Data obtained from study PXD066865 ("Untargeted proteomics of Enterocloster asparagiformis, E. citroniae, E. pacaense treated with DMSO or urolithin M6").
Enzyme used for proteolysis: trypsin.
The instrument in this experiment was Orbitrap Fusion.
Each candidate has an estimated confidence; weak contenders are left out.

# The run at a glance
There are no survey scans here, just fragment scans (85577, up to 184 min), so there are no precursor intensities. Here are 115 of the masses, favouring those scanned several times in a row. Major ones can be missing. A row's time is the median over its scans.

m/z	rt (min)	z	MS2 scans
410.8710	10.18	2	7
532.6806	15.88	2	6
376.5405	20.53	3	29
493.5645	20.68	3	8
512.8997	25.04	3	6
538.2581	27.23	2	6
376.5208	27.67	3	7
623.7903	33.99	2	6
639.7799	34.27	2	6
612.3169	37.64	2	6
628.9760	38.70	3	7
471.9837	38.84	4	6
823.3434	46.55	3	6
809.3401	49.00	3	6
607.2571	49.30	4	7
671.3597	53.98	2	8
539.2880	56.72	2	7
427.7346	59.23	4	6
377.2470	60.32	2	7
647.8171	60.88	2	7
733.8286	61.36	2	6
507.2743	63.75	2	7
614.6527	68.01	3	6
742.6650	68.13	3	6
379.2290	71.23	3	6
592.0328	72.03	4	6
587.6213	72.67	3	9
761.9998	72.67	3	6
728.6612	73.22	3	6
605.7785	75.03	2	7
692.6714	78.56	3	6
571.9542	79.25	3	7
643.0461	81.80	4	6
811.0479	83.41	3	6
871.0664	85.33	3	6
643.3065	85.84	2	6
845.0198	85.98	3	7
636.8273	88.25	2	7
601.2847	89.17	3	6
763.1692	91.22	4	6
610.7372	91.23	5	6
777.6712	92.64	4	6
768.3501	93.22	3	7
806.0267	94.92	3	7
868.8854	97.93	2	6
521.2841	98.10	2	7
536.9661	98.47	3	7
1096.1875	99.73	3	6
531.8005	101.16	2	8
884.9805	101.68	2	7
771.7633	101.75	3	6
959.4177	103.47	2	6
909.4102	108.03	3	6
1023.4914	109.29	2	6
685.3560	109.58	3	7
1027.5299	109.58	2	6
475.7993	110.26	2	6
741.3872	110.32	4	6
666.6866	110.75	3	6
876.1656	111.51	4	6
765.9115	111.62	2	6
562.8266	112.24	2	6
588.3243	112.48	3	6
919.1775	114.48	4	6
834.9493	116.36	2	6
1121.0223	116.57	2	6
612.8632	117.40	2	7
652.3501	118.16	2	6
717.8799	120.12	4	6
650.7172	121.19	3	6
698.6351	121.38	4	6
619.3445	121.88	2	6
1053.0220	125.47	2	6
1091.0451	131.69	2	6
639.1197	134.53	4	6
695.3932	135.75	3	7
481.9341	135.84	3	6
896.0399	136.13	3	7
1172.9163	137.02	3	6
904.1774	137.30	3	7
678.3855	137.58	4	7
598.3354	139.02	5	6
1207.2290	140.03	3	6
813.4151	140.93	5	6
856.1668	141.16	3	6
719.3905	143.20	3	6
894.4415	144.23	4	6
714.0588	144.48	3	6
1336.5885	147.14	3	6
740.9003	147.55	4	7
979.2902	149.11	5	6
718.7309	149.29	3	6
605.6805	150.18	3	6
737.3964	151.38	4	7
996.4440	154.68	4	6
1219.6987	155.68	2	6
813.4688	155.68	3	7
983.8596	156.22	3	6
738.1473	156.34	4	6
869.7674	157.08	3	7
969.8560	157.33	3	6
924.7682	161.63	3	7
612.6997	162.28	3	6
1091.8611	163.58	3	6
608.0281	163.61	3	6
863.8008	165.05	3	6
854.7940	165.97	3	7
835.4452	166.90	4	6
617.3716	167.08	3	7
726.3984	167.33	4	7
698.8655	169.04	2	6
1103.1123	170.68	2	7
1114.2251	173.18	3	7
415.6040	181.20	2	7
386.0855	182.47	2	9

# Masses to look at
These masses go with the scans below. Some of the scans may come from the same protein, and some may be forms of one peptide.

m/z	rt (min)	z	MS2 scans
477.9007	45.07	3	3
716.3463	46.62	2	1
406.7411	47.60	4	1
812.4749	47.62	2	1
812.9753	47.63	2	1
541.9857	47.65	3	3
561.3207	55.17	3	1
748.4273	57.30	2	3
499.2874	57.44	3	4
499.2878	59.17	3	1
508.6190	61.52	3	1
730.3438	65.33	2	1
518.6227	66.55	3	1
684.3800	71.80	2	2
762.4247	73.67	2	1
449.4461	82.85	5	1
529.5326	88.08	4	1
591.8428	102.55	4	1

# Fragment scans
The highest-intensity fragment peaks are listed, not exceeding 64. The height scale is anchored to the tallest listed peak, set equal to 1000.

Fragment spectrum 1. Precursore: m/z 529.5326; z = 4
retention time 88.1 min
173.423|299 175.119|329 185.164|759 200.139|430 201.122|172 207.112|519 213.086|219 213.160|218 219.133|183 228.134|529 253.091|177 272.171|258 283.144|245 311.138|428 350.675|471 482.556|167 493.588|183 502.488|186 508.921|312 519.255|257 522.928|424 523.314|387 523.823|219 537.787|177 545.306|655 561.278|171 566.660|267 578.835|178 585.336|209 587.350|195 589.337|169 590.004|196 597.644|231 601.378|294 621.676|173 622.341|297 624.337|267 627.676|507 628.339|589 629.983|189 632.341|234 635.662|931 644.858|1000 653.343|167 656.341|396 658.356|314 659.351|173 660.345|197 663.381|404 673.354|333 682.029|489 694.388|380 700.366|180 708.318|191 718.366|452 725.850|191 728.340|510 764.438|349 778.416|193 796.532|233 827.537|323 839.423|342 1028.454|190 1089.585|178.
Best candidate: AYDHQLVDQSAGKIIETVK (0.80)
Peak labels:
  523.314 y10(2+)
  587.350 y11(2+) +Q
  644.858 y12(2+) +D
  694.388 y13(2+) +V
  589.337 y16(3+) +HQL
  627.676 y17(3+) +D
  682.029 y18(3+) +Y
  728.340 b6
  578.835 y11-NH3(2+)
  207.112 a2

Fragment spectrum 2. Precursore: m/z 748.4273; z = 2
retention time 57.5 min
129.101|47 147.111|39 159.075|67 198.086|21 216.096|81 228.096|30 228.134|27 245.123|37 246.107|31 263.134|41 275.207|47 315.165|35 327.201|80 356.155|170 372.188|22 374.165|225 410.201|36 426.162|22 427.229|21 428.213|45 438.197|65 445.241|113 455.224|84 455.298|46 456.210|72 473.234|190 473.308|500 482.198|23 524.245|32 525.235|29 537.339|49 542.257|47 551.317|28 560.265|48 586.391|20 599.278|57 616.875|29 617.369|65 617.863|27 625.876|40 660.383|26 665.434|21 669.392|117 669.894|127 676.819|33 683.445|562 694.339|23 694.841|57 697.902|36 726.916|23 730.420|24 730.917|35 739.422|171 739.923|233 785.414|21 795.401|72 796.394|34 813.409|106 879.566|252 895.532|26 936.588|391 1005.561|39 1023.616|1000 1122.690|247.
Best candidate: TGSQVSGPVPLPTKK (0.99)
Peak labels:
  147.111 y1 +K
  275.207 y2 +K
  473.308 y4 +PT
  586.391 y5 +L
  683.445 y6 +P
  879.566 y8 +PV
  936.588 y9 +G
  1023.616 y10 +S
  1122.690 y11 +V
  625.876 y12(2+) +Q
  669.392 y13(2+) +S
  697.902 y14(2+) +G
  159.075 b2 +TG
  246.107 b3 +S
  374.165 b4 +Q
  473.234 b5 +V
  560.265 b6 +S
  813.409 b9 +GPV
  129.101 y1-H2O
  455.298 y4-H2O
  665.434 y6-H2O
  616.875 y12-H2O(2+)
  617.369 y12-NH3(2+)
  660.383 y13-H2O(2+)
  228.096 b3-H2O
  356.155 b4-H2O
  455.224 b5-H2O
  456.210 b5-NH3
  542.257 b6-H2O
  599.278 b7-H2O
  795.401 b9-H2O
  445.241 a5
  785.414 a9
  739.422 precursor-H2O(2+)
  198.086 int SQ-H2O
  216.096 int SQ
  228.134 int QV
  315.165 int SQV
  327.201 int PTK
  372.188 int GSQV
  537.339 int PLPTK
  669.894 y13(2+)+i
  739.923 precursor-H2O(2+)+i

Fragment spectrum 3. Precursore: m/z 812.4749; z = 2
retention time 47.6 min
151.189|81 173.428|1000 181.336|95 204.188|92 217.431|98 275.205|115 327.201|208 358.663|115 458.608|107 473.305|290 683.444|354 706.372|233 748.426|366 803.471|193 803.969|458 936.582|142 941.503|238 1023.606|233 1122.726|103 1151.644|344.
Compared with scan 2, the neutral mass is about 128.10 Da heavier. Shared peaks include that scan's y2, y4, y6, y9 and y10. Shifted by that mass: scan 2's b9 to 941.503 (b10 here).
Best candidate: KTGSQVSGPVPLPTKK (0.90)
Peak labels:
  275.205 y2 +KK
  473.305 y4 +PT
  683.444 y6 +PL
  936.582 y9 +GPV
  1023.606 y10 +S
  748.426 y15(2+)
  941.503 b10
  1151.644 b12 +PL
  803.471 precursor-H2O(2+)
  803.969 precursor-NH3(2+)
  327.201 int PTK

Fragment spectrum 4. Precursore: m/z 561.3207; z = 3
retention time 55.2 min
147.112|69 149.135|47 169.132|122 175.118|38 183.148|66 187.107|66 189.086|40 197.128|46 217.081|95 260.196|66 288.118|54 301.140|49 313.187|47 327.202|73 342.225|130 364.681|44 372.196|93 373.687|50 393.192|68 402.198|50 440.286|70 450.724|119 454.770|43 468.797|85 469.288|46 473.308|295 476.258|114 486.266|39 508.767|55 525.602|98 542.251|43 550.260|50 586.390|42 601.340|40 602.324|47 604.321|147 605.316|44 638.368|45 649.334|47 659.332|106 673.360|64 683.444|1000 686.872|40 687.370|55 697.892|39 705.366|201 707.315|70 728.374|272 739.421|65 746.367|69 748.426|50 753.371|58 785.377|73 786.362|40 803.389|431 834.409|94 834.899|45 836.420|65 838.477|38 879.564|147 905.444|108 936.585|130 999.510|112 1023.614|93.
Relative to scan 3, this peptide measures about 58.01 Da heavier. Recurring here: scan 3's y4, y6, y9, y10 and y15(2+). Shifted by that mass: scan 3's b10 to 999.510.
Best candidate: K[Carboxymethyl]TGSQVSGPVPLPTKK (0.75)
Peak labels:
  147.112 y1 +K
  473.308 y4 +PTK
  586.390 y5 +L
  683.444 y6 +P
  342.225 y6(2+)
  879.564 y8 +PV
  440.286 y8(2+)
  936.585 y9 +G
  468.797 y9(2+)
  1023.614 y10 +S
  748.426 y15(2+)
  659.332 b6
  746.367 b7 +S
  373.687 b7(2+)
  803.389 b8 +G
  402.198 b8(2+)
  450.724 b9(2+) +P
  999.510 b10 +V
  739.421 y15-H2O(2+)
  542.251 b5-H2O
  364.681 b7-H2O(2+)
  785.377 b8-H2O
  786.362 b8-NH3
  393.192 b8-H2O(2+)
  169.132 int PV-CO
  187.107 int VS
  197.128 int PV
  327.202 int PTK

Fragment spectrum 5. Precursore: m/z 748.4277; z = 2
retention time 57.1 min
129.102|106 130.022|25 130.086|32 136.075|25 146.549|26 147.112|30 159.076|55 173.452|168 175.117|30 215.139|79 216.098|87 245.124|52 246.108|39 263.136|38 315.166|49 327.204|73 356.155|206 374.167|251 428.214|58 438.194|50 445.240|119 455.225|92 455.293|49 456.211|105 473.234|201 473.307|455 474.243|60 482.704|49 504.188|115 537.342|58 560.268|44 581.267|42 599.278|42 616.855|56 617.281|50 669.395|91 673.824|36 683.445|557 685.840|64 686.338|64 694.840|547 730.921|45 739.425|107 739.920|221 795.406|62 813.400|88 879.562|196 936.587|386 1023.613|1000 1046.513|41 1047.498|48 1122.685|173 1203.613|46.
Same precursor as scan 2 and at about the same time. Recurring here: that scan's y1, y4, y6, y8, y9, y10, y11 and y13(2+).
Best candidate: TGSQVSGPVPLPTKK (0.99)
Peak labels:
  147.112 y1 +K
  473.307 y4 +PTK
  683.445 y6 +PL
  879.562 y8 +PV
  936.587 y9 +G
  1023.613 y10 +S
  1122.685 y11 +V
  669.395 y13(2+) +SQ
  159.076 b2 +TG
  246.108 b3 +S
  374.167 b4 +Q
  473.234 b5 +V
  560.268 b6 +S
  617.281 b7 +G
  813.400 b9 +PV
  129.102 y1-H2O
  130.086 y1-NH3
  455.293 y4-H2O
  356.155 b4-H2O
  455.225 b5-H2O
  456.211 b5-NH3
  599.278 b7-H2O
  795.406 b9-H2O
  445.240 a5
  739.425 precursor-H2O(2+)
  739.920 precursor-NH3(2+)
  216.098 int SQ
  315.166 int SQV
  327.204 int PTK

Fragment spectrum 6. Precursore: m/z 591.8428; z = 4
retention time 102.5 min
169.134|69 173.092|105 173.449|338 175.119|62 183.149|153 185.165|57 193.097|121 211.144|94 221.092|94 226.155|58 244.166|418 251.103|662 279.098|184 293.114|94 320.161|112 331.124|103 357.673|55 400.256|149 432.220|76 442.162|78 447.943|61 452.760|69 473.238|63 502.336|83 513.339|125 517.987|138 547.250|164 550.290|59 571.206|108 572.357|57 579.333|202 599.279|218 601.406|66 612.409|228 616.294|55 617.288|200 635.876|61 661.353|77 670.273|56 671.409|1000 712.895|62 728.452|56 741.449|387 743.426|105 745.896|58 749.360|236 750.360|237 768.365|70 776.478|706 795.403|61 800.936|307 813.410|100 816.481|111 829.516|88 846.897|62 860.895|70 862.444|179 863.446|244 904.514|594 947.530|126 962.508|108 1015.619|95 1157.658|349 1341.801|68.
Best candidate: TGSQVSGPVPLPTKK[Carboxymethyl]EVVTILR (0.35)
Peak labels:
  175.119 y1 +R
  502.336 y4 +TIL
  601.406 y5 +V
  829.516 y7 +EV
  1015.619 y8 +K[Carboxymethyl]
  572.357 y9(2+) +K
  1341.801 y11 +PT
  671.409 y11(2+)
  447.943 y11(3+)
  776.478 y13(2+) +PL
  517.987 y13(3+)
  473.238 b5
  617.288 b7 +SG
  813.410 b9 +PV
  599.279 b7-H2O
  795.403 b9-H2O

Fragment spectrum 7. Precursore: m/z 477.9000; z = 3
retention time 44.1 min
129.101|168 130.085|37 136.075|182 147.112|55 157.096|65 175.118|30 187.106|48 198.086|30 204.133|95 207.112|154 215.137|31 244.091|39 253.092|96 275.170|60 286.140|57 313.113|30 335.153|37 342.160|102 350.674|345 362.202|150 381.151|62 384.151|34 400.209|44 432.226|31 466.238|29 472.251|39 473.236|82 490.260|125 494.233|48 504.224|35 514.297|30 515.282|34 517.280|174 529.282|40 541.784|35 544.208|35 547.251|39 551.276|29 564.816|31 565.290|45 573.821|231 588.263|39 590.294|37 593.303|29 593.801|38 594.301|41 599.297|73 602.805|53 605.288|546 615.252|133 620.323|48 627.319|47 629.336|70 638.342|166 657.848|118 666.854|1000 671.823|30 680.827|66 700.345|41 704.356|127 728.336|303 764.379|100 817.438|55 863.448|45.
Best candidate: AYDHQLVDQSAGK (0.99)
Peak labels:
  147.112 y1 +K
  204.133 y2 +G
  275.170 y3 +A
  362.202 y4 +S
  490.260 y5 +Q
  605.288 y6 +D
  704.356 y7 +V
  817.438 y8 +L
  541.784 y10(2+) +HQ
  599.297 y11(2+) +D
  680.827 y12(2+) +Y
  615.252 b5
  728.336 b6 +L
  129.101 y1-H2O
  130.085 y1-NH3
  187.106 y2-NH3
  472.251 y5-H2O
  473.236 y5-NH3
  588.263 y6-NH3
  590.294 y11-H2O(2+)
  671.823 y12-H2O(2+)
  207.112 a2
  381.151 int DHQ
  494.233 int DHQL
  136.075 Y immonium

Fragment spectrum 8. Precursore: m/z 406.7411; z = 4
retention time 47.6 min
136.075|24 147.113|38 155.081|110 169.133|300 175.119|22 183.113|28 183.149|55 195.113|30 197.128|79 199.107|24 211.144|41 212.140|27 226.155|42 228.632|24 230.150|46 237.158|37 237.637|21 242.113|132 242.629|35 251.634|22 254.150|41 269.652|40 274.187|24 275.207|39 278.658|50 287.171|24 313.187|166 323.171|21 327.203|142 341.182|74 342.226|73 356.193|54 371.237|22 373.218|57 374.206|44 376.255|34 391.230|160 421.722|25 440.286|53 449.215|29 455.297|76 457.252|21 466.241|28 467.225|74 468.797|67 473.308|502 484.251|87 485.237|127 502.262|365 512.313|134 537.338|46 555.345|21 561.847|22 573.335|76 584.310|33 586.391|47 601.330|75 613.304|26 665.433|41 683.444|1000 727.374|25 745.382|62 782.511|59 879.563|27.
Same neutral mass as scan 3, at another charge and at about the same time. Shared peaks include that scan's y2, y4 and y6.
Best candidate: KTGSQVSGPVPLPTKK (0.99)
Peak labels:
  147.113 y1 +K
  275.207 y2 +K
  376.255 y3 +T
  473.308 y4 +P
  237.158 y4(2+)
  586.391 y5 +L
  683.444 y6 +P
  342.226 y6(2+)
  782.511 y7 +V
  879.563 y8 +P
  440.286 y8(2+)
  468.797 y9(2+) +G
  512.313 y10(2+) +S
  561.847 y11(2+) +V
  230.150 b2 +KT
  287.171 b3 +G
  374.206 b4 +S
  502.262 b5 +Q
  251.634 b5(2+)
  601.330 b6 +V
  745.382 b8 +SG
  421.722 b9(2+) +P
  455.297 y4-H2O
  665.433 y6-H2O
  212.140 b2-H2O
  356.193 b4-H2O
  484.251 b5-H2O
  485.237 b5-NH3
  242.629 b5-H2O(2+)
  727.374 b8-H2O
  573.335 a6
  155.081 int GP
  169.133 int PV-CO
  183.149 int PL-CO
  197.128 int PV
  199.107 int PT
  211.144 int PL
  242.113 int SGP
  254.150 int GPV
  327.203 int PTK
  341.182 int VSGP
  537.338 int PLPTK

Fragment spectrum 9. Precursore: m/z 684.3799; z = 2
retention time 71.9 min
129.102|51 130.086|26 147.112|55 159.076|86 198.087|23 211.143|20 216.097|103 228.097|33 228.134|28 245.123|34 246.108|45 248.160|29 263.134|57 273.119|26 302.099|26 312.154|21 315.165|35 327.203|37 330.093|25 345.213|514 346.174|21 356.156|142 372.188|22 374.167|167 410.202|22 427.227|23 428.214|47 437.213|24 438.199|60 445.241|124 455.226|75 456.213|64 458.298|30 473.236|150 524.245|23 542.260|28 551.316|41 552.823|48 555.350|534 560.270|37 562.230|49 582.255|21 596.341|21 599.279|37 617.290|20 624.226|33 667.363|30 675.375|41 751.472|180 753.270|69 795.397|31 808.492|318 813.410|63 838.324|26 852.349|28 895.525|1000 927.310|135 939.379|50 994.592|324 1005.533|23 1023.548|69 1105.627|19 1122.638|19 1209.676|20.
Relative to scan 2, this peptide measures about 128.09 Da lighter. Recurring here: that scan's b2, b3, b4, b5, b6, b9 and y1. Moved by the same mass: that scan's y4 to 345.213 (y3 here), y5 to 458.298 (y4 here), y6 to 555.350 (y5 here), y8 to 751.472 (y7 here), y9 to 808.492 (y8 here).
Best candidate: TGSQVSGPVPLPTK (0.99)
Peak labels:
  147.112 y1 +K
  248.160 y2 +T
  345.213 y3 +P
  458.298 y4 +L
  555.350 y5 +P
  751.472 y7 +PV
  808.492 y8 +G
  895.525 y9 +S
  994.592 y10 +V
  1209.676 y12 +SQ
  159.076 b2 +TG
  246.108 b3 +S
  374.167 b4 +Q
  473.236 b5 +V
  560.270 b6 +S
  617.290 b7 +G
  813.410 b9 +PV
  1023.548 b11 +PL
  129.102 y1-H2O
  130.086 y1-NH3
  327.203 y3-H2O
  1105.627 y11-NH3
  552.823 y11-H2O(2+)
  596.341 y12-H2O(2+)
  228.097 b3-H2O
  356.156 b4-H2O
  455.226 b5-H2O
  456.213 b5-NH3
  542.260 b6-H2O
  599.279 b7-H2O
  795.397 b9-H2O
  1005.533 b11-H2O
  346.174 a4
  445.241 a5
  675.375 precursor-H2O(2+)
  198.087 int SQ-H2O
  211.143 int PL
  216.097 int SQ
  228.134 int QV
  273.119 int GSQ
  315.165 int SQV
  372.188 int GSQV

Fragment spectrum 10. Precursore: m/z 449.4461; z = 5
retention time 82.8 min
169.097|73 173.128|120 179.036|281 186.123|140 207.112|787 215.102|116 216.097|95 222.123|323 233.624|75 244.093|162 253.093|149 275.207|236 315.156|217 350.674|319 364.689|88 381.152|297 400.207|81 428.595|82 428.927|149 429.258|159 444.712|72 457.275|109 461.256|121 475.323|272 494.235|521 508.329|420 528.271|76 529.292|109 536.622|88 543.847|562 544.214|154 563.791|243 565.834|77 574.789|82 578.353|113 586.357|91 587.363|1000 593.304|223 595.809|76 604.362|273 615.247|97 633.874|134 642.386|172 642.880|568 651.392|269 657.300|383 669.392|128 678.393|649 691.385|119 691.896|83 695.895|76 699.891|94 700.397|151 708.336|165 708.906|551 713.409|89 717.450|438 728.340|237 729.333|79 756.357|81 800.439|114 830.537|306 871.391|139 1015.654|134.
Relative to scan 7, the neutral mass is about 811.52 Da heavier. Shared peaks include that scan's b5 and b6. Shifted by that mass: that scan's y2 to 1015.654 (y9 here).
Best candidate: AYDHQLVDQSAGKIIETVKK (0.99)
Peak labels:
  275.207 y2 +KK
  475.323 y4 +TV
  604.362 y5 +E
  717.450 y6 +I
  830.537 y7 +I
  1015.654 y9 +GK
  508.329 y9(2+)
  543.847 y10(2+) +A
  587.363 y11(2+) +S
  651.392 y12(2+) +Q
  708.906 y13(2+) +D
  615.247 b5
  728.340 b6 +L
  586.357 y5-H2O
  578.353 y11-H2O(2+)
  642.386 y12-H2O(2+)
  642.880 y12-NH3(2+)
  700.397 y13-NH3(2+)
  207.112 a2
  186.123 int GK
  215.102 int VD
  216.097 int QS
  244.093 int DQ
  253.093 int DH
  381.152 int DHQ
  494.235 int DHQL
  544.214 int YDHQ

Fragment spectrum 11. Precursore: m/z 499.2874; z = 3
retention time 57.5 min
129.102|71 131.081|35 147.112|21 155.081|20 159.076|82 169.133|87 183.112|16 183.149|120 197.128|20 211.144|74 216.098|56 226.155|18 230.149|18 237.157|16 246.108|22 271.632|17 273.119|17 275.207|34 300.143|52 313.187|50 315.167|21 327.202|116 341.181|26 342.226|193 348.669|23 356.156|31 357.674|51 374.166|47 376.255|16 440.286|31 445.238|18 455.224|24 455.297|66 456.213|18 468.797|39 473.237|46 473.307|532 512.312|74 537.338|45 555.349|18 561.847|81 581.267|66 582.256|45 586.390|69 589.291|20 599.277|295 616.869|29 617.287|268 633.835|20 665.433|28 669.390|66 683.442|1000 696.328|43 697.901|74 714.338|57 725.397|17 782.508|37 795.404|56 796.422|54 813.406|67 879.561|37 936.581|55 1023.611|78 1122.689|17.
Same neutral mass as scan 2, at another charge and at about the same time. The peaks in common include scan 2's y5, y6, y8, y9, y10, y11, y13(2+) and y14(2+).
Best candidate: TGSQVSGPVPLPTKK (0.99)
Peak labels:
  147.112 y1 +K
  275.207 y2 +K
  376.255 y3 +T
  473.307 y4 +P
  237.157 y4(2+)
  586.390 y5 +L
  683.442 y6 +P
  342.226 y6(2+)
  782.508 y7 +V
  879.561 y8 +P
  440.286 y8(2+)
  936.581 y9 +G
  468.797 y9(2+)
  1023.611 y10 +S
  512.312 y10(2+)
  1122.689 y11 +V
  561.847 y11(2+)
  669.390 y13(2+) +SQ
  697.901 y14(2+) +G
  159.076 b2 +TG
  246.108 b3 +S
  374.166 b4 +Q
  473.237 b5 +V
  617.287 b7 +SG
  714.338 b8 +P
  813.406 b9 +V
  129.102 y1-H2O
  455.297 y4-H2O
  665.433 y6-H2O
  616.869 y12-H2O(2+)
  356.156 b4-H2O
  455.224 b5-H2O
  456.213 b5-NH3
  599.277 b7-H2O
  696.328 b8-H2O
  795.404 b9-H2O
  131.081 a2
  445.238 a5
  589.291 a7
  155.081 int GP
  169.133 int PV-CO
  183.149 int PL-CO
  197.128 int PV
  211.144 int PL
  216.098 int SQ
  230.149 int TK
  273.119 int GSQ
  315.167 int SQV
  327.202 int PTK
  341.181 int VSGP
  537.338 int PLPTK

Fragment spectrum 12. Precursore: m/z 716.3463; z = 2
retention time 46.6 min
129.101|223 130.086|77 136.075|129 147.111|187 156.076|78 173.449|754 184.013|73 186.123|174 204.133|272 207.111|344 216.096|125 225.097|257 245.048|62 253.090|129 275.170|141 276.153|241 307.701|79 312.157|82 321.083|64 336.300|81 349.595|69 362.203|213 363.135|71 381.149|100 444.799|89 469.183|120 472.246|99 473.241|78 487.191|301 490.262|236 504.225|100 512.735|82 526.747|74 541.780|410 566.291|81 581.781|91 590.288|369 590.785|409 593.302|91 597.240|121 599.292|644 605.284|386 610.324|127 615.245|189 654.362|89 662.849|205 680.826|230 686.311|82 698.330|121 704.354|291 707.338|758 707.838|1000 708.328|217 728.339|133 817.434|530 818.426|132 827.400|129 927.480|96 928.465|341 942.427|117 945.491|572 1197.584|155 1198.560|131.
The same neutral mass as scan 7, in a different charge state, but 3 min later. The peaks in common include that scan's y4, y5, y6, y7, y8, y10(2+), y11(2+) and y12(2+).
Best candidate: AYDHQLVDQSAGK (0.99)
Peak labels:
  147.111 y1 +K
  204.133 y2 +G
  275.170 y3 +A
  362.203 y4 +S
  490.262 y5 +Q
  605.284 y6 +D
  704.354 y7 +V
  817.434 y8 +L
  945.491 y9 +Q
  541.780 y10(2+) +H
  1197.584 y11 +D
  599.292 y11(2+)
  680.826 y12(2+) +Y
  487.191 b4
  615.245 b5 +Q
  728.339 b6 +L
  827.400 b7 +V
  942.427 b8 +D
  129.101 y1-H2O
  130.086 y1-NH3
  186.123 y2-H2O
  472.246 y5-H2O
  473.241 y5-NH3
  927.480 y9-H2O
  928.465 y9-NH3
  590.288 y11-H2O(2+)
  590.785 y11-NH3(2+)
  469.183 b4-H2O
  597.240 b5-H2O
  526.747 b9-H2O(2+)
  207.111 a2
  707.338 precursor-H2O(2+)
  707.838 precursor-NH3(2+)
  216.096 int QS
  225.097 int DH-CO
  253.090 int DH
  381.149 int DHQ
  136.075 Y immonium

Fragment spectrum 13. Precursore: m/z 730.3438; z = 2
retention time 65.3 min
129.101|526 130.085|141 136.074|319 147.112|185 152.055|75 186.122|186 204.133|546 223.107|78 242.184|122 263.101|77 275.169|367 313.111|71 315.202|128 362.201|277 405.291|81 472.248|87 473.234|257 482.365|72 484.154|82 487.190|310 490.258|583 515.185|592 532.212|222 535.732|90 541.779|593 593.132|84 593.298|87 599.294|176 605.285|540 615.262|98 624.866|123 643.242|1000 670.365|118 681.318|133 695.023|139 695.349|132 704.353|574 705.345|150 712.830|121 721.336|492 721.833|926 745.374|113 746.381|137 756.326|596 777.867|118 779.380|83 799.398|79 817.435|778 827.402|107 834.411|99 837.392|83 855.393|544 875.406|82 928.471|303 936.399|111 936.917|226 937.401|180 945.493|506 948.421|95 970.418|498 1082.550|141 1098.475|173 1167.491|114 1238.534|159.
Against scan 7, this peptide measures about 27.99 Da heavier. Shared peaks include that scan's y3, y4, y5, y6, y7, y8, y10(2+) and y11(2+). Shifted by that mass: that scan's b5 to 643.242, b6 to 756.326.
Best candidate: [Formyl]-AYDHQLVDQSAGK (0.90)
Peak labels:
  147.112 y1 +K
  204.133 y2 +G
  275.169 y3 +A
  362.201 y4 +S
  490.258 y5 +Q
  605.285 y6 +D
  704.353 y7 +V
  817.435 y8 +L
  945.493 y9 +Q
  1082.550 y10 +H
  541.779 y10(2+)
  599.294 y11(2+) +D
  263.101 b2 +[Formyl]-AY
  515.185 b4 +DH
  643.242 b5 +Q
  756.326 b6 +L
  855.393 b7 +V
  970.418 b8 +D
  1098.475 b9 +Q
  129.101 y1-H2O
  130.085 y1-NH3
  186.122 y2-H2O
  472.248 y5-H2O
  473.234 y5-NH3
  928.471 y9-NH3
  1167.491 b10-H2O
  1238.534 b11-H2O
  487.190 a4
  827.402 a7
  721.336 precursor-H2O(2+)
  721.833 precursor-NH3(2+)
  136.074 Y immonium

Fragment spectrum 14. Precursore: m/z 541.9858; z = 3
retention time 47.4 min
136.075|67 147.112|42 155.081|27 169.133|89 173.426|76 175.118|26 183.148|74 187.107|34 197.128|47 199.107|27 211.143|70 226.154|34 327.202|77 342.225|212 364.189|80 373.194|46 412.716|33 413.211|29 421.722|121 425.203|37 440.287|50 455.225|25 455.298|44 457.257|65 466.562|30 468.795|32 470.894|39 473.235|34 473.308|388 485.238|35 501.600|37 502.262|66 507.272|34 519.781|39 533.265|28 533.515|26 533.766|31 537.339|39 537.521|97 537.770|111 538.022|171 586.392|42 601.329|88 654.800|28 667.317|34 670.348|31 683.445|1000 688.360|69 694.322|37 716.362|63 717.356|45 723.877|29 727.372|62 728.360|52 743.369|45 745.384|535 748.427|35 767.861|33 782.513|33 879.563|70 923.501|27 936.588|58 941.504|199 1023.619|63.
Same neutral mass as scan 8, in a different charge state and at about the same time. The peaks in common include that scan's y4, y5, y6, y6(2+), y7, y8, y8(2+) and y9(2+).
Best candidate: KTGSQVSGPVPLPTKK (0.99)
Peak labels:
  147.112 y1 +K
  473.308 y4 +PTK
  586.392 y5 +L
  683.445 y6 +P
  342.225 y6(2+)
  782.513 y7 +V
  879.563 y8 +P
  440.287 y8(2+)
  936.588 y9 +G
  468.795 y9(2+)
  1023.619 y10 +S
  748.427 y15(2+)
  502.262 b5
  601.329 b6 +V
  688.360 b7 +S
  745.384 b8 +G
  373.194 b8(2+)
  421.722 b9(2+) +P
  941.504 b10 +V
  519.781 b11(2+) +P
  455.298 y4-H2O
  485.238 b5-NH3
  670.348 b7-H2O
  727.372 b8-H2O
  728.360 b8-NH3
  364.189 b8-H2O(2+)
  412.716 b9-H2O(2+)
  413.211 b9-NH3(2+)
  923.501 b10-H2O
  155.081 int GP
  169.133 int PV-CO
  183.148 int PL-CO
  187.107 int VS
  197.128 int PV
  199.107 int PT
  211.143 int PL
  327.202 int PTK
  537.339 int PLPTK

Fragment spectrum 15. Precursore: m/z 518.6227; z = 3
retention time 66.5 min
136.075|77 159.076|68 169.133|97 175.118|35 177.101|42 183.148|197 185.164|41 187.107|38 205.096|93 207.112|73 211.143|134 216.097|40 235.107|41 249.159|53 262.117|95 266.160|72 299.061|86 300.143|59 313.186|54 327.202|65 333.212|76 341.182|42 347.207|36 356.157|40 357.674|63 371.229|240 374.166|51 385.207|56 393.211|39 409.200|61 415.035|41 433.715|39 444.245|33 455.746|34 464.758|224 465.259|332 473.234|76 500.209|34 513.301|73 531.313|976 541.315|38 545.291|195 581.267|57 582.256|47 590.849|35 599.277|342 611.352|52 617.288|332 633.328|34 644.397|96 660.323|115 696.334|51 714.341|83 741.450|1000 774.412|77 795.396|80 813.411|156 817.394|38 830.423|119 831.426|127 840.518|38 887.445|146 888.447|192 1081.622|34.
Best candidate: TGSQVSGPVPLPTKK[Carboxymethyl] (0.40); else TGSQVSGPVPLPTK[Carboxymethyl]K (0.35)
Peak labels for the leading candidate:
  333.212 y2 +KK[Carboxymethyl]
  531.313 y4 +PT
  266.160 y4(2+)
  644.397 y5 +L
  741.450 y6 +P
  371.229 y6(2+)
  840.518 y7 +V
  1081.622 y10 +SGP
  541.315 y10(2+)
  590.849 y11(2+) +V
  159.076 b2 +TG
  374.166 b4 +SQ
  473.234 b5 +V
  617.288 b7 +SG
  714.341 b8 +P
  813.411 b9 +V
  187.107 y1-H2O
  513.301 y4-H2O
  356.157 b4-H2O
  599.277 b7-H2O
  696.334 b8-H2O
  795.396 b9-H2O
  183.148 int PL-CO
  211.143 int PL
  216.097 int SQ
  327.202 int PTK
  341.182 int VSGP

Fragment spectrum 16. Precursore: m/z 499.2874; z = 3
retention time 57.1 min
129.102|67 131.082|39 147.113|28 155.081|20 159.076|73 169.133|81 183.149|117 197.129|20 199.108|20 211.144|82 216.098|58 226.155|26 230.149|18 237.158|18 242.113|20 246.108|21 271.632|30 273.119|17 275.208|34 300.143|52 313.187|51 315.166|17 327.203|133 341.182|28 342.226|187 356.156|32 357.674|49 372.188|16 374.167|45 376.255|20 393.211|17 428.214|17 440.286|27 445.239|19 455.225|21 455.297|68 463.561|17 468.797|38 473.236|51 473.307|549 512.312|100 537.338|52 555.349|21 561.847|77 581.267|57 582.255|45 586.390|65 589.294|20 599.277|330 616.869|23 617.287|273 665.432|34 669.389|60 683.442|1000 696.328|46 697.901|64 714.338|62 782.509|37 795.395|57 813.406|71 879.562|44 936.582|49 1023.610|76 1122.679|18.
The same precursor as scan 11 and at about the same time. Recurring here: scan 11's y9, y9(2+), y10, y10(2+), y11, y11(2+), y13(2+) and y14(2+).
Best candidate: TGSQVSGPVPLPTKK (0.99)
Peak labels:
  147.113 y1 +K
  275.208 y2 +K
  376.255 y3 +T
  473.307 y4 +P
  237.158 y4(2+)
  586.390 y5 +L
  683.442 y6 +P
  342.226 y6(2+)
  782.509 y7 +V
  879.562 y8 +P
  440.286 y8(2+)
  936.582 y9 +G
  468.797 y9(2+)
  1023.610 y10 +S
  512.312 y10(2+)
  1122.679 y11 +V
  561.847 y11(2+)
  669.389 y13(2+) +SQ
  697.901 y14(2+) +G
  159.076 b2 +TG
  246.108 b3 +S
  374.167 b4 +Q
  473.236 b5 +V
  617.287 b7 +SG
  714.338 b8 +P
  813.406 b9 +V
  129.102 y1-H2O
  455.297 y4-H2O
  665.432 y6-H2O
  616.869 y12-H2O(2+)
  356.156 b4-H2O
  455.225 b5-H2O
  599.277 b7-H2O
  696.328 b8-H2O
  795.395 b9-H2O
  131.082 a2
  445.239 a5
  589.294 a7
  155.081 int GP
  169.133 int PV-CO
  183.149 int PL-CO
  197.129 int PV
  199.108 int PT
  211.144 int PL
  216.098 int SQ
  230.149 int TK
  242.113 int SGP
  273.119 int GSQ
  315.166 int SQV
  327.203 int PTK
  341.182 int VSGP
  372.188 int GSQV
  537.338 int PLPTK

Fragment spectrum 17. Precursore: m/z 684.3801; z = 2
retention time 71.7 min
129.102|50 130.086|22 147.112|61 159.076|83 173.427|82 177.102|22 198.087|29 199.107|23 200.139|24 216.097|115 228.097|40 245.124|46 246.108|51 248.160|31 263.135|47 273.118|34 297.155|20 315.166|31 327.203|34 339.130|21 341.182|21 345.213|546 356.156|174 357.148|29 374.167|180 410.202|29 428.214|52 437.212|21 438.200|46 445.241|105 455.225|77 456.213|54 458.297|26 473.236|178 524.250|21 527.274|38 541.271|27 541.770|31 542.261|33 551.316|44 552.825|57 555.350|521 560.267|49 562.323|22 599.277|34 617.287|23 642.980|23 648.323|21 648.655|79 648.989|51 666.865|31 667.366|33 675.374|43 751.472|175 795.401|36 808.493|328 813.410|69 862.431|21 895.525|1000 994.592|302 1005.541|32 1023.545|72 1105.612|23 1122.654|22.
Same precursor as scan 9 and at about the same time. Recurring here: scan 9's y2, y3, y4, y5, y7, y8, y9 and y10.
Best candidate: TGSQVSGPVPLPTK (0.99)
Peak labels:
  147.112 y1 +K
  248.160 y2 +T
  345.213 y3 +P
  458.297 y4 +L
  555.350 y5 +P
  751.472 y7 +PV
  808.493 y8 +G
  895.525 y9 +S
  994.592 y10 +V
  1122.654 y11 +Q
  159.076 b2 +TG
  246.108 b3 +S
  374.167 b4 +Q
  473.236 b5 +V
  560.267 b6 +S
  617.287 b7 +G
  813.410 b9 +PV
  1023.545 b11 +PL
  129.102 y1-H2O
  130.086 y1-NH3
  327.203 y3-H2O
  552.825 y11-H2O(2+)
  228.097 b3-H2O
  356.156 b4-H2O
  455.225 b5-H2O
  456.213 b5-NH3
  542.261 b6-H2O
  599.277 b7-H2O
  795.401 b9-H2O
  1005.541 b11-H2O
  445.241 a5
  675.374 precursor-H2O(2+)
  198.087 int SQ-H2O
  199.107 int PT
  216.097 int SQ
  273.118 int GSQ
  297.155 int SQV-H2O
  315.166 int SQV
  341.182 int VSGP

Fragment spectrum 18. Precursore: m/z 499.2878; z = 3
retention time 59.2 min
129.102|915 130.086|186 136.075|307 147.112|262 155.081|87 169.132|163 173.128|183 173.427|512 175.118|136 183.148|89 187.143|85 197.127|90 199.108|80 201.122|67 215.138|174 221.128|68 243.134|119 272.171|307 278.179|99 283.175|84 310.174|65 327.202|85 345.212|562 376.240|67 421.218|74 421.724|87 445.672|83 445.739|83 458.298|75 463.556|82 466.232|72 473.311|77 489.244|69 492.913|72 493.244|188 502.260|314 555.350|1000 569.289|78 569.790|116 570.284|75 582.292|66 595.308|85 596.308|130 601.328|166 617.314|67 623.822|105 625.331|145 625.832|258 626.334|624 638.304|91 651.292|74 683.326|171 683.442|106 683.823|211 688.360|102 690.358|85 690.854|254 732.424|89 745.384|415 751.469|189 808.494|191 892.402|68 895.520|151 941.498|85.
Relative to scan 3, the neutral mass is about 128.09 Da lighter. The peaks in common include scan 3's b10. Shifted by that mass: that scan's y2 to 147.112 (y1 here), y4 to 345.212 (y3 here), y6 to 555.350 (y5 here), y9 to 808.494 (y8 here), y10 to 895.520 (y9 here).
Best candidate: KTGSQVSGPVPLPTK (0.99)
Peak labels:
  147.112 y1 +K
  345.212 y3 +PT
  458.298 y4 +L
  555.350 y5 +P
  278.179 y5(2+)
  751.469 y7 +PV
  376.240 y7(2+)
  808.494 y8 +G
  895.520 y9 +S
  502.260 b5
  601.328 b6 +V
  688.360 b7 +S
  745.384 b8 +G
  421.724 b9(2+) +P
  941.498 b10 +V
  129.102 y1-H2O
  130.086 y1-NH3
  327.202 y3-H2O
  625.331 y13-NH3(2+)

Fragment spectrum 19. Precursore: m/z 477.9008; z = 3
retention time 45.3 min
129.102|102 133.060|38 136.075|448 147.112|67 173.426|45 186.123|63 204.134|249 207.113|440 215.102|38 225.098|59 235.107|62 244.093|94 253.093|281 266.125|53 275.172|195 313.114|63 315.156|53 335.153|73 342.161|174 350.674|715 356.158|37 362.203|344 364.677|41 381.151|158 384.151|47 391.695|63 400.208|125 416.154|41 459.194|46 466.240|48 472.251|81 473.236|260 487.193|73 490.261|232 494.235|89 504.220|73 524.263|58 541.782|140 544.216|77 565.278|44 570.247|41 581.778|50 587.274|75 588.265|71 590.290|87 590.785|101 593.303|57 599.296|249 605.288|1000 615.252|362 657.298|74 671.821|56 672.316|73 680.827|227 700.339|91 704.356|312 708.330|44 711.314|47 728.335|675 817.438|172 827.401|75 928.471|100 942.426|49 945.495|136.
The same precursor as scan 7. The peaks in common include scan 7's y4, y5, y6, y7, y8, y10(2+), y11(2+) and y12(2+).
Best candidate: AYDHQLVDQSAGK (0.99)
Peak labels:
  147.112 y1 +K
  204.134 y2 +G
  275.172 y3 +A
  362.203 y4 +S
  490.261 y5 +Q
  605.288 y6 +D
  704.356 y7 +V
  817.438 y8 +L
  945.495 y9 +Q
  541.782 y10(2+) +H
  599.296 y11(2+) +D
  680.827 y12(2+) +Y
  235.107 b2 +AY
  487.193 b4 +DH
  615.252 b5 +Q
  728.335 b6 +L
  827.401 b7 +V
  942.426 b8 +D
  129.102 y1-H2O
  186.123 y2-H2O
  472.251 y5-H2O
  473.236 y5-NH3
  587.274 y6-H2O
  588.265 y6-NH3
  928.471 y9-NH3
  590.290 y11-H2O(2+)
  590.785 y11-NH3(2+)
  671.821 y12-H2O(2+)
  672.316 y12-NH3(2+)
  711.314 b6-NH3
  356.158 b6-NH3(2+)
  207.113 a2
  459.194 a4
  700.339 a6
  215.102 int VD
  225.098 int DH-CO
  244.093 int DQ
  253.093 int DH
  266.125 int HQ
  381.151 int DHQ
  416.154 int YDH
  494.235 int DHQL
  544.216 int YDHQ
  136.075 Y immonium

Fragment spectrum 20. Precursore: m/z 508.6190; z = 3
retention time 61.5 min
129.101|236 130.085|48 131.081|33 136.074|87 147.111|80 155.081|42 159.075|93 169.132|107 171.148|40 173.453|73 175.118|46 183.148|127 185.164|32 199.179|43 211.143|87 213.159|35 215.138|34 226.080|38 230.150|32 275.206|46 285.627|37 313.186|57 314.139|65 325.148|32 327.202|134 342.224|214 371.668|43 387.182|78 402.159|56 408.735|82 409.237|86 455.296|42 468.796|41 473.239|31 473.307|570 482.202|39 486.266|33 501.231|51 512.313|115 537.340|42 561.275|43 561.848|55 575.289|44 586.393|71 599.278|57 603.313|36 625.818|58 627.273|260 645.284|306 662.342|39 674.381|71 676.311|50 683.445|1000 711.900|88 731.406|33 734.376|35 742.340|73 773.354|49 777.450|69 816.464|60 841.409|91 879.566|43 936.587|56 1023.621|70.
Compared with scan 5, the neutral mass is about 27.99 Da heavier. Shared peaks include that scan's b2, y1, y4, y6, y8, y9 and y10. Shifted by that mass: that scan's b4 to 402.159, b5 to 501.231, b7 to 645.284, b9 to 841.409.
Best candidate: TGS[Formyl]QVSGPVPLPTKK (0.80); else [Formyl]-TGSQVSGPVPLPTKK (0.10)
Peak labels for the leading candidate:
  147.111 y1 +K
  275.206 y2 +K
  473.307 y4 +PT
  586.393 y5 +L
  683.445 y6 +P
  342.224 y6(2+)
  879.566 y8 +PV
  936.587 y9 +G
  468.796 y9(2+)
  1023.621 y10 +S
  512.313 y10(2+)
  561.848 y11(2+) +V
  711.900 y14(2+) +GS[Formyl]Q
  159.075 b2 +TG
  402.159 b4 +S[Formyl]Q
  501.231 b5 +V
  645.284 b7 +SG
  742.340 b8 +P
  841.409 b9 +V
  129.101 y1-H2O
  130.085 y1-NH3
  455.296 y4-H2O
  674.381 y13-H2O(2+)
  627.273 b7-H2O
  131.081 a2
  155.081 int GP
  183.148 int PL-CO
  211.143 int PL
  230.150 int TK
  327.202 int PTK
  537.340 int PLPTK

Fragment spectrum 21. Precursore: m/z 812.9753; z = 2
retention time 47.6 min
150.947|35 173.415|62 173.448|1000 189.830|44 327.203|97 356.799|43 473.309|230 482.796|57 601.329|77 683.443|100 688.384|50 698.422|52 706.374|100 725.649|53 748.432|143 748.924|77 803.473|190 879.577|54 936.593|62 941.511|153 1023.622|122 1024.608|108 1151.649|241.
Best candidate: KTGSQVSGPVPLPTKK at M+1 (0.90)
Peak labels:
  473.309 y4
  683.443 y6 +PL
  879.577 y8 +PV
  936.593 y9 +G
  1023.622 y10 +S
  748.432 y15(2+)
  601.329 b6
  941.511 b10
  1151.649 b12 +PL
  803.473 precursor-H2O(2+)
  327.203 int PTK

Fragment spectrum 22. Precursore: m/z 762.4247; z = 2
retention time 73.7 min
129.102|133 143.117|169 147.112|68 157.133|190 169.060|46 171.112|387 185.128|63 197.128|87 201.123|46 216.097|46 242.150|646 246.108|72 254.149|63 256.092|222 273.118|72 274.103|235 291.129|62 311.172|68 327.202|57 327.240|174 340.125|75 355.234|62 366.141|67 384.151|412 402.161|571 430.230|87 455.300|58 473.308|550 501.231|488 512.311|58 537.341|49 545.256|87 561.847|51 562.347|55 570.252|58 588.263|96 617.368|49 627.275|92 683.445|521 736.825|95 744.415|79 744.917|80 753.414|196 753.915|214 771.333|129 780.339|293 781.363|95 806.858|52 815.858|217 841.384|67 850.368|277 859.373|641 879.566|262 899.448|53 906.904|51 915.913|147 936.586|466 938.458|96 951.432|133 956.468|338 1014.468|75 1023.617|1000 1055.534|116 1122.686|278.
Compared with scan 5, this peptide measures about 27.99 Da heavier. The peaks in common include scan 5's y1, y4, y6, y8, y9, y10 and y11. Shifted by that mass: that scan's b3 to 274.103, b4 to 402.161, b5 to 501.231, b6 to 588.263.
Best candidate: [Formyl]-TGSQVSGPVPLPTKK (0.85)
Peak labels:
  147.112 y1 +K
  473.308 y4 +PTK
  683.445 y6 +PL
  879.566 y8 +PV
  936.586 y9 +G
  1023.617 y10 +S
  512.311 y10(2+)
  1122.686 y11 +V
  561.847 y11(2+)
  274.103 b3 +[Formyl]-TGS
  402.161 b4 +Q
  501.231 b5 +V
  588.263 b6 +S
  938.458 b10
  129.102 y1-H2O
  455.300 y4-H2O
  617.368 y12-NH3(2+)
  169.060 b2-H2O
  256.092 b3-H2O
  384.151 b4-H2O
  570.252 b6-H2O
  627.275 b7-H2O
  246.108 a3
  753.414 precursor-H2O(2+)
  753.915 precursor-NH3(2+)
  197.128 int PV
  216.097 int SQ
  254.149 int GPV
  273.118 int GSQ
  327.202 int PTK
  537.341 int PLPTK
  562.347 y11(2+)+i

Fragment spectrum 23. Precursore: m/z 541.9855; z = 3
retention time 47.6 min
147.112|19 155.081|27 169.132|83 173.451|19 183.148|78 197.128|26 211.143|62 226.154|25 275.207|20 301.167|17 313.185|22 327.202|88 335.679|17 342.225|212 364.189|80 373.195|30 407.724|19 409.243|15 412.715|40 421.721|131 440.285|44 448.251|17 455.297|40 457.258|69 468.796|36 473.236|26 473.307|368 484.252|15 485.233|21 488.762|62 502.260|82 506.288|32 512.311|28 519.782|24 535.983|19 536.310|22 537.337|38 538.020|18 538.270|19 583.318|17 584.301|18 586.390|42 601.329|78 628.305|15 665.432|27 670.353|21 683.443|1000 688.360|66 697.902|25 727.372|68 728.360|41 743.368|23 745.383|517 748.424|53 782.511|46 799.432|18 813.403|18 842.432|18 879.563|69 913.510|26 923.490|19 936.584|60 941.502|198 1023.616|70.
Same neutral mass as scan 3, at another charge and at about the same time. Shared peaks include that scan's b10, y2, y4, y6, y9, y10 and y15(2+).
Best candidate: KTGSQVSGPVPLPTKK (0.99)
Peak labels:
  147.112 y1 +K
  275.207 y2 +K
  473.307 y4 +PT
  586.390 y5 +L
  683.443 y6 +P
  342.225 y6(2+)
  782.511 y7 +V
  879.563 y8 +P
  440.285 y8(2+)
  936.584 y9 +G
  468.796 y9(2+)
  1023.616 y10 +S
  512.311 y10(2+)
  697.902 y14(2+)
  748.424 y15(2+) +T
  502.260 b5
  601.329 b6 +V
  301.167 b6(2+)
  688.360 b7 +S
  745.383 b8 +G
  373.195 b8(2+)
  842.432 b9 +P
  421.721 b9(2+)
  941.502 b10 +V
  519.782 b11(2+) +P
  455.297 y4-H2O
  665.432 y6-H2O
  484.252 b5-H2O
  485.233 b5-NH3
  583.318 b6-H2O
  584.301 b6-NH3
  670.353 b7-H2O
  335.679 b7-H2O(2+)
  727.372 b8-H2O
  728.360 b8-NH3
  364.189 b8-H2O(2+)
  412.715 b9-H2O(2+)
  923.490 b10-H2O
  913.510 a10
  535.983 precursor-H2O(3+)
  536.310 precursor-NH3(3+)
  155.081 int GP
  169.132 int PV-CO
  183.148 int PL-CO
  197.128 int PV
  211.143 int PL
  327.202 int PTK
  409.243 int PLPT
  537.337 int PLPTK

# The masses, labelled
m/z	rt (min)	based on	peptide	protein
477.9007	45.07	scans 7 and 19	AYDHQLVDQSAGK	rpsJ
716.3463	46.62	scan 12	AYDHQLVDQSAGK	rpsJ
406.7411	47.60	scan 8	KTGSQVSGPVPLPTKK	rpsJ
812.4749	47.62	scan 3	KTGSQVSGPVPLPTKK	rpsJ
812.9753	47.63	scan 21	KTGSQVSGPVPLPTKK at M+1	rpsJ
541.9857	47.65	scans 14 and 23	KTGSQVSGPVPLPTKK	rpsJ
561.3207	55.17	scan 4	K[Carboxymethyl]TGSQVSGPVPLPTKK (uncertain)	rpsJ, if the peptide is right
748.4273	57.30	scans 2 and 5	TGSQVSGPVPLPTKK	rpsJ
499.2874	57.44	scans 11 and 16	TGSQVSGPVPLPTKK	rpsJ
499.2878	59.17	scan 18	KTGSQVSGPVPLPTK	rpsJ
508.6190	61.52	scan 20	TGS[Formyl]QVSGPVPLPTKK (site uncertain)	rpsJ
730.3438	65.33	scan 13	[Formyl]-AYDHQLVDQSAGK	rpsJ
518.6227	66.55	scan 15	TGSQVSGPVPLPTKK[Carboxymethyl] (only a guess)	rpsJ, if the peptide is right
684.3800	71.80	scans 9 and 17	TGSQVSGPVPLPTK	rpsJ
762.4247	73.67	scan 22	[Formyl]-TGSQVSGPVPLPTKK	rpsJ
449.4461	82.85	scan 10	AYDHQLVDQSAGKIIETVKK	rpsJ
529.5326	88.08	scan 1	AYDHQLVDQSAGKIIETVK (uncertain)	rpsJ, if the peptide is right
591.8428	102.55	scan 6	TGSQVSGPVPLPTKK[Carboxymethyl]EVVTILR (only a guess)	rpsJ, if the peptide is right

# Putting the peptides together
- Scans 2, 3, 5, 7, 8, 9, 10, 11, 12, 13, 14, 16, 17, 18, 19, 20, 21, 22 and 23: 6 peptides of Small ribosomal subunit protein uS10 (rpsJ, A0A3E2V8E0, Enterocloster citroniae). These scans cover residues 12-46 of its 105 residues. Scans 1, 4, 6 and 15 may belong here too.